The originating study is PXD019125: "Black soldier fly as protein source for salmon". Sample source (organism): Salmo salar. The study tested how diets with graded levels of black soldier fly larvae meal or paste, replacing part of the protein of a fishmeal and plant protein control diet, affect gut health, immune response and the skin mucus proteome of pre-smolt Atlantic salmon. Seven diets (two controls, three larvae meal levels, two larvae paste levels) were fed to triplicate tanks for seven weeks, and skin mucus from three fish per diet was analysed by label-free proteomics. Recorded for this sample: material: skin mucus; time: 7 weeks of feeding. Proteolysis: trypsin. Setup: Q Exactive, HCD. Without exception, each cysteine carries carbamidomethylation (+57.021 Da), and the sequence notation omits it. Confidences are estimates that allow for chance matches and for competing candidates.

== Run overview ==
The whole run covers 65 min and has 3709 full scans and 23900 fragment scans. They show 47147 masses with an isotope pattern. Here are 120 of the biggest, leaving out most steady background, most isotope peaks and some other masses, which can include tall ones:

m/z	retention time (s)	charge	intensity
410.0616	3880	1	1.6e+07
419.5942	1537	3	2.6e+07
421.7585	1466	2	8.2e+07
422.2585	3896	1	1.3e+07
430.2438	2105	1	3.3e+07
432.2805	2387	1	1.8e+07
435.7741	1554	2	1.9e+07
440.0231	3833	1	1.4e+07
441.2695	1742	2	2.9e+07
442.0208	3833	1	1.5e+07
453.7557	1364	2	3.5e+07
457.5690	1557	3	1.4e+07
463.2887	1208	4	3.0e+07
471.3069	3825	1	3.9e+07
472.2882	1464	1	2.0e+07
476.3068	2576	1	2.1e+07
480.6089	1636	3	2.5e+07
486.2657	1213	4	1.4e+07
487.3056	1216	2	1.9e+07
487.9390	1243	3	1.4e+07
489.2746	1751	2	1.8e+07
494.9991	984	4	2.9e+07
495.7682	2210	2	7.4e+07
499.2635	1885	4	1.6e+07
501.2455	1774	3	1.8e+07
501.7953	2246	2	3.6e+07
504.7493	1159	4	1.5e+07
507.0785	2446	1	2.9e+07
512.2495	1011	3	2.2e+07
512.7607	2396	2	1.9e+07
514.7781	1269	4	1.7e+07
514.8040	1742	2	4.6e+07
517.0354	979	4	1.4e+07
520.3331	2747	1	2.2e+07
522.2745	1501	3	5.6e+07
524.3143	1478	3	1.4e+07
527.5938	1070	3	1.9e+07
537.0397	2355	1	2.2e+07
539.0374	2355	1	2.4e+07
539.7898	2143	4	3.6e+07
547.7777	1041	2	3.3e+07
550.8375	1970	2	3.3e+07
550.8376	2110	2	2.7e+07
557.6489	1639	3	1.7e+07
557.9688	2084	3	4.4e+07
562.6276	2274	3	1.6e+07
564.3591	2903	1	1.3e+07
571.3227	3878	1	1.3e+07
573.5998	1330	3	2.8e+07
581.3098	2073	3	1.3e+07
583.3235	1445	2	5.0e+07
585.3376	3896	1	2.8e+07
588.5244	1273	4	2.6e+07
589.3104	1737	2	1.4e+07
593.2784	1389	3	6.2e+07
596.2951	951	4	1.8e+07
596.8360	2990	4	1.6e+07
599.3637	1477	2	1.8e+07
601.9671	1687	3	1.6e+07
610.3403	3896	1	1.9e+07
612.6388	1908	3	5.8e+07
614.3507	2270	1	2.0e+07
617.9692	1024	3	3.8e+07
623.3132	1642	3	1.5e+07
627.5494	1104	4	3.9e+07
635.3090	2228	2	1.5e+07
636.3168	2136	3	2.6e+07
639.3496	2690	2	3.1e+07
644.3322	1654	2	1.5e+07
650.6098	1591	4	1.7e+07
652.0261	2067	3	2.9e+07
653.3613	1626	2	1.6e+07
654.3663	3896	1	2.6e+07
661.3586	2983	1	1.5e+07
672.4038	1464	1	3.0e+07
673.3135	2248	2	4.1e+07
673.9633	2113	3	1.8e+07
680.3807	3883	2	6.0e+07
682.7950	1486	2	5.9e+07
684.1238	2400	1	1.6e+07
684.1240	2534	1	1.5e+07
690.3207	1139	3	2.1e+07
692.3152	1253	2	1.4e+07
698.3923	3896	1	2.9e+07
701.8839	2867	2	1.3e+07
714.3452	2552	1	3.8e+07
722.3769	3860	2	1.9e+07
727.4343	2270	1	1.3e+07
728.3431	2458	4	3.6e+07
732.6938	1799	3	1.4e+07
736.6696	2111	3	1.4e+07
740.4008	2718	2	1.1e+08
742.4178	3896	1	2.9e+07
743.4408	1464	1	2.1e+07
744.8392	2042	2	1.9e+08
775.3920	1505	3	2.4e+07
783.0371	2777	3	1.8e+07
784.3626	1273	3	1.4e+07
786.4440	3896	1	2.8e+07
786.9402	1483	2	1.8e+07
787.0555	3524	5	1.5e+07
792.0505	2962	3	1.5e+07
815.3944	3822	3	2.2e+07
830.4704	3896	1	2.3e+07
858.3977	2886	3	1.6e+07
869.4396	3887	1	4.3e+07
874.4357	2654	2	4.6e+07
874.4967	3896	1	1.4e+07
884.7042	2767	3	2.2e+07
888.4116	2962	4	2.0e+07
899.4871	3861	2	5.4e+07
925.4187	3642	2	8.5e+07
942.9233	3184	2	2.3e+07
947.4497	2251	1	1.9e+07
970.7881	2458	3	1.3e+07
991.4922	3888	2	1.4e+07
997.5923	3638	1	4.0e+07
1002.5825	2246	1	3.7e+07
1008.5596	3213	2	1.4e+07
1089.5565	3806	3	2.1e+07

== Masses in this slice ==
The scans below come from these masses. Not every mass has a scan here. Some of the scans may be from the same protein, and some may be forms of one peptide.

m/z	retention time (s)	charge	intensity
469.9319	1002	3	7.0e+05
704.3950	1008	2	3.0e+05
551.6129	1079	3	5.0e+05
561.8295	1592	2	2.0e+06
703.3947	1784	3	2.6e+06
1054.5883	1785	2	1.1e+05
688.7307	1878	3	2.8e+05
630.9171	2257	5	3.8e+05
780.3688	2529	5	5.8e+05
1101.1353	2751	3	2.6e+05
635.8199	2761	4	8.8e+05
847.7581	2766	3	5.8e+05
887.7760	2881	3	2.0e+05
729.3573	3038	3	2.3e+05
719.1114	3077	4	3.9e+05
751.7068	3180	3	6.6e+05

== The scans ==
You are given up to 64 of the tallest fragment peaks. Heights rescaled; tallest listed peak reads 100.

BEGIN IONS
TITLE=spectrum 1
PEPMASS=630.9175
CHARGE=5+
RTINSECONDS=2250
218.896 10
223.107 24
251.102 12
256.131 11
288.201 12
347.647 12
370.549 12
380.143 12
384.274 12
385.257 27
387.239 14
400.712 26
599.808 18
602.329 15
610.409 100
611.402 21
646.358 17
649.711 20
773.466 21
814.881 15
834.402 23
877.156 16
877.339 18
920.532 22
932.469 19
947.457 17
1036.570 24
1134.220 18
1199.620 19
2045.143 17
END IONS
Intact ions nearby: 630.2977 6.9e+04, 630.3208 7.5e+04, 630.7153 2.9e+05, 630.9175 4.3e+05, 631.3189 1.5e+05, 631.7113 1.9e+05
Interpretation: LSSVAPPSGRHPAMLMCSAYDFYPKPIR picked at isotope +2 - uncertain, 60%; else anything else - uncertain, 40%
Ions assigned: 288.201 [y2], 385.257 [y3], 610.409 [y5], 773.466 [y6], 387.239 [y6^2], 920.532 [y7], 599.808 [y9^2]

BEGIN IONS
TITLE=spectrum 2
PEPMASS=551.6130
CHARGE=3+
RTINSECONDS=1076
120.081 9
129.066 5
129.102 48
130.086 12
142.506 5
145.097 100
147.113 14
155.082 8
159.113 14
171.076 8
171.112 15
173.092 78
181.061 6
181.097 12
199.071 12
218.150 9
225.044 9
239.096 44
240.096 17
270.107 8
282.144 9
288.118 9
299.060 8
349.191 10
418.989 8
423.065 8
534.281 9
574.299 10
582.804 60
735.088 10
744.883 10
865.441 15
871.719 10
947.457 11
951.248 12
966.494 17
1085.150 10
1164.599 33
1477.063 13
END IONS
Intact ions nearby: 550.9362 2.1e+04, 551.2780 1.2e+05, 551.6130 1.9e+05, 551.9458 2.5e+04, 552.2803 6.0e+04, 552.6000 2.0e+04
Interpretation: TAESVPTTSSKVDMAK picked at isotope +1 - secure, 99%
Ions assigned: 147.113 [y1], 218.150 [y2], 349.191 [y3], 282.144 [y5^2], 865.441 [y8], 966.494 [y9], 534.281 [y10^2], 1164.599 [y11], 582.804 [y11^2], 173.092 [b2], 129.102 [y1-H2O], 130.086 [y1-NH3], 155.082 [b2-H2O], 145.097 [a2], 270.107 [int(AES-H2O)], 288.118 [int(AES)]

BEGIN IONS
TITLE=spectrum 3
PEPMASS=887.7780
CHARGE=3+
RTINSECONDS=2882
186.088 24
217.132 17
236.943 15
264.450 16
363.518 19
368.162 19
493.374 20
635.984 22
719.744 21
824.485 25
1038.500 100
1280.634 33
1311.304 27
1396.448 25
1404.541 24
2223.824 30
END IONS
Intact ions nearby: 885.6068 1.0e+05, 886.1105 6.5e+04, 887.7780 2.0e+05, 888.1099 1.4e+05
Interpretation: NAEAWNKGPELAVELGELERFCK picked at isotope +1 - uncertain, 60%; else anything else - uncertain, 40%
Ions assigned: 1038.500 [y8], 1280.634 [y10], 186.088 [b2], 368.162 [b4-H2O]

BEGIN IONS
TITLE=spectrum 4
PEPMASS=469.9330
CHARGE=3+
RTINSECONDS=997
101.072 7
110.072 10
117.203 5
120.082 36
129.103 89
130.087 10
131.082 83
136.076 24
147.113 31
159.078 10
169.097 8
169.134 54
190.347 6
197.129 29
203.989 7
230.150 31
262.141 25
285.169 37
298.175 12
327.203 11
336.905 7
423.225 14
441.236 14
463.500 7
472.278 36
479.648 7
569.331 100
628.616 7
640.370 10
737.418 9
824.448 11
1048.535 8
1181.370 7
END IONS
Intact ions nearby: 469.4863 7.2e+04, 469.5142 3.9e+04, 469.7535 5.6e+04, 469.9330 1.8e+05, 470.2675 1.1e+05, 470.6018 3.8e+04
Interpretation: SAPVTKSPAPPIDK - secure, 99%
Ions assigned: 147.113 [y1], 262.141 [y2], 472.278 [y4], 569.331 [y5], 285.169 [y5^2], 640.370 [y6], 737.418 [y7], 824.448 [y8], 159.078 [b2], 129.103 [y1-H2O], 130.087 [y1-NH3], 131.082 [a2], 169.097 [int(AP)], 169.134 [int(PV-CO)], 197.129 [int(PV)], 230.150 [int(TK)], 298.175 [int(PVT)], 423.225 [int(PPID)]

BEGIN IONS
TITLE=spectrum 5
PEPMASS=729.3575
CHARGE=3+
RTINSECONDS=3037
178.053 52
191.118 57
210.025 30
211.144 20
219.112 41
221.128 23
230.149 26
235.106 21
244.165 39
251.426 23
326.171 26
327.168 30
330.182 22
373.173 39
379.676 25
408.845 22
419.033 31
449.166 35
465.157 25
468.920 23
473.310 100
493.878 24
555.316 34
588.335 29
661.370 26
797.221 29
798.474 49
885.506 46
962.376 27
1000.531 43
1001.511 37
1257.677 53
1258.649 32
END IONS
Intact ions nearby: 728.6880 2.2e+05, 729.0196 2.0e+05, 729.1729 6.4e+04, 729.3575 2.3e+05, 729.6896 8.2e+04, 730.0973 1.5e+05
Interpretation: FADDFSLMSGLDSPLDTKPK picked at isotope +2 - probable, 90%
Ions assigned: 244.165 [y2], 473.310 [y4], 588.335 [y5], 798.474 [y7], 885.506 [y8], 1000.531 [y9], 1257.677 [y12], 219.112 [b2], 449.166 [b4], 191.118 [a2], 211.144 [int(PL)], 230.149 [int(TK)], 235.106 [int(FS)], 326.171 [int(PLD)], 373.173 [int(SGLD)], 555.316 [int(PLDTK)]

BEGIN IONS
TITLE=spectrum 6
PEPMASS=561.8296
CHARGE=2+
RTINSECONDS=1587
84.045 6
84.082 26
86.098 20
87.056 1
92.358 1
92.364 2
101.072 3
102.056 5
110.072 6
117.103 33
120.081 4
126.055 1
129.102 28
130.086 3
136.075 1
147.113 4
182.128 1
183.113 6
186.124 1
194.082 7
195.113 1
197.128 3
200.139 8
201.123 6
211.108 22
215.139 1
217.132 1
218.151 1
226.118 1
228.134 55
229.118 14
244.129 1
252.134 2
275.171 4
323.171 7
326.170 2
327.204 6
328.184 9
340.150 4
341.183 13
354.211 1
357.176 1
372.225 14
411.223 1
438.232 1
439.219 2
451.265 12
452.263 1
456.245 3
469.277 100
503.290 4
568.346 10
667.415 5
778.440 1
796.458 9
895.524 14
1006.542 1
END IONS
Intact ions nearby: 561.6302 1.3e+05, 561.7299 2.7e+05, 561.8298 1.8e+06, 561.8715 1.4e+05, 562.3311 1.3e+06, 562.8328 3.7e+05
Interpretation: VQVEVVPPGAK - secure, 99%
Ions assigned: 147.113 [y1], 218.151 [y2], 275.171 [y3], 372.225 [y4], 469.277 [y5], 568.346 [y6], 667.415 [y7], 796.458 [y8], 895.524 [y9], 228.134 [b2], 327.204 [b3], 456.245 [b4], 129.102 [y1-H2O], 130.086 [y1-NH3], 201.123 [y2-NH3], 354.211 [y4-H2O], 778.440 [y8-H2O], 503.290 [y10-H2O^2], 211.108 [b2-NH3], 438.232 [b4-H2O], 439.219 [b4-NH3], 200.139 [a2], 195.113 [int(PP)], 197.128 [int(VP)], 226.118 [int(PGA)], 229.118 [int(VE)], 252.134 [int(PPG)], 323.171 [int(PPGA)], 357.176 [int(QVE)], 84.045 [E-H2O immonium], 84.082 [K-NH3 immonium], 101.072 [Q immonium], 102.056 [E immonium]

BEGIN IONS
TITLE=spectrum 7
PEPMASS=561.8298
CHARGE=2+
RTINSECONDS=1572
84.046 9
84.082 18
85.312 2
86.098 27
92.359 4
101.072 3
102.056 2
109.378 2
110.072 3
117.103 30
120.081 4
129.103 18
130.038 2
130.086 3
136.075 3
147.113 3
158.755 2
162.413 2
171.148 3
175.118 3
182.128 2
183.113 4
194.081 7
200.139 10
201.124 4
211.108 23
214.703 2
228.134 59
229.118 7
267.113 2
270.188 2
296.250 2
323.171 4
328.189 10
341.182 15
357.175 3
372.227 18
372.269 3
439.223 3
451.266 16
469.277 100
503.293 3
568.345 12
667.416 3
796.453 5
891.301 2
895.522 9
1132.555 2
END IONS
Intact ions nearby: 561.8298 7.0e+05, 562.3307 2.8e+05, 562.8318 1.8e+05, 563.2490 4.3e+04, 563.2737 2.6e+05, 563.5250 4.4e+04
The same precursor as scan 6 and at about the same time. Shared peaks include that scan's b2, y1, y4, y5, y6, y7, y8 and y9.
Interpretation: VQVEVVPPGAK - secure, 99%
Ions assigned: 147.113 [y1], 372.227 [y4], 469.277 [y5], 568.345 [y6], 667.416 [y7], 796.453 [y8], 895.522 [y9], 228.134 [b2], 129.103 [y1-H2O], 130.086 [y1-NH3], 201.124 [y2-NH3], 503.293 [y10-H2O^2], 211.108 [b2-NH3], 439.223 [b4-NH3], 200.139 [a2], 229.118 [int(VE)], 323.171 [int(PPGA)], 328.189 [int(VEV)], 357.175 [int(QVE)], 84.046 [E-H2O immonium], 84.082 [K-NH3 immonium], 101.072 [Q immonium], 102.056 [E immonium]

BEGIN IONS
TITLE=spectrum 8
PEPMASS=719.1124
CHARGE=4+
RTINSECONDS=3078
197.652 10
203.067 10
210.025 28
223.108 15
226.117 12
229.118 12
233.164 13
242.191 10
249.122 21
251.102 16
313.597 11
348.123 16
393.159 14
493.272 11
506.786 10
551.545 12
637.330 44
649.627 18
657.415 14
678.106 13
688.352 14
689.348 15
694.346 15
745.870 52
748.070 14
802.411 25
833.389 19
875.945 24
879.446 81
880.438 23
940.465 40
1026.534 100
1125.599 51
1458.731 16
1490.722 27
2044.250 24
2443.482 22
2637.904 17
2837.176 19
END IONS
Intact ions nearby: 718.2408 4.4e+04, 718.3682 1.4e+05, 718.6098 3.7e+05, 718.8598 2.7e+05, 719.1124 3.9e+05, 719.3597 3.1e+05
Interpretation: YSSKDLQGIEFIDSYVFNKAEYVR picked at isotope +2 - probable, 90%
Ions assigned: 637.330 [y5], 1026.534 [y8], 1125.599 [y9], 688.352 [y11^2], 1490.722 [y12], 745.870 [y12^2], 802.411 [y13^2], 875.945 [y14^2], 940.465 [y15^2], 251.102 [b2], 694.346 [b6], 223.108 [a2], 203.067 [int(DS)], 229.118 [int(DL)]

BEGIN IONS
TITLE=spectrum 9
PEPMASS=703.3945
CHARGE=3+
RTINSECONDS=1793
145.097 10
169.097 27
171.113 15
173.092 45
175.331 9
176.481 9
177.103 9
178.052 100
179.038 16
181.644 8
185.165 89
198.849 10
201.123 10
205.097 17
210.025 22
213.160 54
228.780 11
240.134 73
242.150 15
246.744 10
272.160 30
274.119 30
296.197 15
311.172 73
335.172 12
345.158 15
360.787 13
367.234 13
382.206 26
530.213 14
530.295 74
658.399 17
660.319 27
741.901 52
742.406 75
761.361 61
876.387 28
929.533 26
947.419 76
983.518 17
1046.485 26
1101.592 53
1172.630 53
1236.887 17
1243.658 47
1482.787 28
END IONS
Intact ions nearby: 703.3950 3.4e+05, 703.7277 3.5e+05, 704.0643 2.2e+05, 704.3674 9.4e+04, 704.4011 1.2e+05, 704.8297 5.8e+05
Interpretation: LVTAVAAPAAAAGDASLKGPQTK - probable, 90%
Ions assigned: 530.295 [y5], 929.533 [y9], 1101.592 [y11], 1172.630 [y12], 1243.658 [y13], 1482.787 [y16], 741.901 [y16^2], 213.160 [b2], 296.197 [b3-H2O], 367.234 [b4-H2O], 185.165 [a2], 240.134 [int(AAP)], 242.150 [int(AVA)], 272.160 [int(VTA)], 311.172 [int(AAPA)], 382.206 [int(PAAAA)], 742.406 [y16^2 isotope]

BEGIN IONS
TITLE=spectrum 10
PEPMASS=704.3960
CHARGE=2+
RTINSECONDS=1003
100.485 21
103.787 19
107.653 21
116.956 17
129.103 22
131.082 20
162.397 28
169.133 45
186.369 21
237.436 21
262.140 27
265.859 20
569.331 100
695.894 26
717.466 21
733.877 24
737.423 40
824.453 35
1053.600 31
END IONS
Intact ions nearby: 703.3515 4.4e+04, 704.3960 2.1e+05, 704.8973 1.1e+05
Same neutral mass as scan 4, in a different charge state and at about the same time. Shared peaks include scan 4's y2, y5, y7 and y8.
Interpretation: SAPVTKSPAPPIDK - probable, 90%
Ions assigned: 262.140 [y2], 569.331 [y5], 737.423 [y7], 824.453 [y8], 1053.600 [y10], 129.103 [y1-H2O], 131.082 [a2]

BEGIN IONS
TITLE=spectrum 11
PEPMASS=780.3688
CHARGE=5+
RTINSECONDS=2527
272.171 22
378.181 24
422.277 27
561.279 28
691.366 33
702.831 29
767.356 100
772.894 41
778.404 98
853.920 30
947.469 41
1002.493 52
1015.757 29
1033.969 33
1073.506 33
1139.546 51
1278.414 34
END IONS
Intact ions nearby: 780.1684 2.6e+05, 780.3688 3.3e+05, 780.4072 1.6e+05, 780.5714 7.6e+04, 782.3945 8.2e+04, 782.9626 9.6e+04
Interpretation: DGREVKSDVTSTEELANGDWYYQIHSHLEYTPR picked at isotope +2 - uncertain, 45%; else DGREVKSDVTSTEELAN(+0.98)GDWYYQIHSHLEYTPR picked at isotope +1 - outside chance, 10%; else anything else - uncertain, 45%
Ions assigned for the leading candidate: 272.171 [y2], 778.404 [y6], 1002.493 [y8], 1139.546 [y9], 853.920 [y13^2], 702.831 [b13^2], 767.356 [b14^2], 561.279 [y9-H2O^2], 378.181 [b7-NH3^2]

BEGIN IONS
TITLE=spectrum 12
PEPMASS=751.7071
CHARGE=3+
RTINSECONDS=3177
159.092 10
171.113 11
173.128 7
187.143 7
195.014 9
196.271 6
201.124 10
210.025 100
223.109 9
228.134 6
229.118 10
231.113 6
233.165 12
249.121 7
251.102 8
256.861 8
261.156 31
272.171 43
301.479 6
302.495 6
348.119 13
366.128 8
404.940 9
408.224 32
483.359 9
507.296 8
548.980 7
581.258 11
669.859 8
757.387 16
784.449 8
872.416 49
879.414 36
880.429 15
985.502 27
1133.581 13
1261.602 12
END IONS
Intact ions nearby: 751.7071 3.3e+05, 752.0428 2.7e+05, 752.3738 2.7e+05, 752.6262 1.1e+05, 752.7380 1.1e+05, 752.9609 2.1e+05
Interpretation: YSSKDLQGIEFIDSYVFNK - secure, 99%
Ions assigned: 261.156 [y2], 408.224 [y3], 507.296 [y4], 757.387 [y6], 872.416 [y7], 985.502 [y8], 1261.602 [y10], 251.102 [b2], 581.258 [b5], 879.414 [b8], 223.109 [a2], 171.113 [int(GI)], 201.124 [int(DL-CO)], 229.118 [int(DL)], 348.119 [int(DSY-H2O)], 366.128 [int(DSY)]

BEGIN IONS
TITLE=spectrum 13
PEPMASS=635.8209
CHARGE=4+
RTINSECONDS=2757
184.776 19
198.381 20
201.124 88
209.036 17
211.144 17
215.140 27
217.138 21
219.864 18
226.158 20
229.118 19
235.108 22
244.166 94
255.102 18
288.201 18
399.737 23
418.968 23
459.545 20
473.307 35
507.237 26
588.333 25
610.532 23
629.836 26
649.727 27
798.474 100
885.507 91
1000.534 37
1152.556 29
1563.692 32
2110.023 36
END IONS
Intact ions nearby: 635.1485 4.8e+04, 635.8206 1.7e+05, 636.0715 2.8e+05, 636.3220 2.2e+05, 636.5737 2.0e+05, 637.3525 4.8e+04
Interpretation: VEKFADDFSLMSGLDSPLDTKPK - probable, 90%
Ions assigned: 244.166 [y2], 473.307 [y4], 588.333 [y5], 798.474 [y7], 399.737 [y7^2], 885.507 [y8], 1000.534 [y9], 229.118 [b2], 1152.556 [b10], 201.124 [a2], 211.144 [int(PL)], 235.108 [int(FS)]

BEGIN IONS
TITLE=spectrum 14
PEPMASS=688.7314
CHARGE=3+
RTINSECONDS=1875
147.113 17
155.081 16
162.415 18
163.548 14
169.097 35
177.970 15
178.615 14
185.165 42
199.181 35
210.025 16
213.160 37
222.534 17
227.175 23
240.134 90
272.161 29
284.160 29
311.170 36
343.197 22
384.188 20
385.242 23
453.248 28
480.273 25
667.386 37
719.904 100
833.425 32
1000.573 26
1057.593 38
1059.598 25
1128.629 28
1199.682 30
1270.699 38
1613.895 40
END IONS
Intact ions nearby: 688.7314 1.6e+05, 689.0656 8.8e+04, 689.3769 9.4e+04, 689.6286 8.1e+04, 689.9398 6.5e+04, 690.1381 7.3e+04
Interpretation: LVTAVAAPAAAAGAASLKGPQTK - probable, 90%
Ions assigned: 147.113 [y1], 1000.573 [y10], 1057.593 [y11], 1128.629 [y12], 1199.682 [y13], 1270.699 [y14], 719.904 [y16^2], 213.160 [b2], 385.242 [b4], 185.165 [a2], 240.134 [int(AAP)], 272.161 [int(VTA)], 311.170 [int(AAPA)], 343.197 [int(TAVA)], 384.188 [int(GPQT)]

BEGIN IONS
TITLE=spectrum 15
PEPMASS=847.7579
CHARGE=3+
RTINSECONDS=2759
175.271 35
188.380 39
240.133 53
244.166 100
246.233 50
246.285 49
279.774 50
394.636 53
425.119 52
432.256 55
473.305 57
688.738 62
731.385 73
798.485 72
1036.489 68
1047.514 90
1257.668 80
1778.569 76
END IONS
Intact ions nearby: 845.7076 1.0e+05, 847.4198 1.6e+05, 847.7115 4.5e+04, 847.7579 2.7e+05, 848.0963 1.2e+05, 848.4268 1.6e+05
Interpretation: VEKFADDFSLMSGLDSPLDTKPK picked at isotope +1 - uncertain, 60%; else anything else - uncertain, 40%
Ions assigned: 244.166 [y2], 473.305 [y4], 798.485 [y7], 1257.668 [y12]

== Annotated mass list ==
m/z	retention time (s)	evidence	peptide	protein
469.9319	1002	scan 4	SAPVTKSPAPPIDK	cast
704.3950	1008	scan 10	SAPVTKSPAPPIDK	cast
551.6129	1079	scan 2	TAESVPTTSSKVDMAK picked at isotope +1	cast
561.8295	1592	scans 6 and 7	VQVEVVPPGAK	cast
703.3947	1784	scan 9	LVTAVAAPAAAAGDASLKGPQTK	cast
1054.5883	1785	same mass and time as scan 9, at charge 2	LVTAVAAPAAAAGDASLKGPQTK	cast
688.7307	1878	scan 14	LVTAVAAPAAAAGAASLKGPQTK	cast
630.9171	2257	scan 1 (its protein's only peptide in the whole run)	LSSVAPPSGRHPAMLMCSAYDFYPKPIR picked at isotope +2 (uncertain)	Mhc-Sasa class II B, if the peptide is right (rests on one peptide)
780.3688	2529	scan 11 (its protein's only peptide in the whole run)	DGREVKSDVTSTEELANGDWYYQIHSHLEYTPR picked at isotope +2 (only a guess)	Mhc-Sasa class II B, if the peptide is right (rests on one peptide)
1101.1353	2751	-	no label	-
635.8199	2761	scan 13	VEKFADDFSLMSGLDSPLDTKPK	cast
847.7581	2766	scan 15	VEKFADDFSLMSGLDSPLDTKPK picked at isotope +1 (uncertain)	cast, if the peptide is right
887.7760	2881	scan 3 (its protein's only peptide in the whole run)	NAEAWNKGPELAVELGELERFCK picked at isotope +1 (uncertain)	Mhc-Sasa class II B, if the peptide is right (rests on one peptide)
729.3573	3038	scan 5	FADDFSLMSGLDSPLDTKPK picked at isotope +2	cast
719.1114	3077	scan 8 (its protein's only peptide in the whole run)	YSSKDLQGIEFIDSYVFNKAEYVR picked at isotope +2	Mhc-Sasa class II B (rests on one peptide)
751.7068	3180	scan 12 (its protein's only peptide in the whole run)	YSSKDLQGIEFIDSYVFNK	Mhc-Sasa class II B (rests on one peptide)

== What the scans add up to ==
- Scans 2, 4, 5, 6, 7, 9, 10, 13 and 14: 7 peptides of Calpastatin (cast, A0ABM3DQ87). These scans cover residues 240-273, 413-426, 430-468 and 474-496 of its 1318 residues. Scan 15 may belong here too.
- Scans 8 and 12: 2 peptides of MHC class II (Mhc-Sasa class II B, Q31591). These scans cover residues 33-56 of its 245 residues. Scans 1, 3 and 11 may belong here too.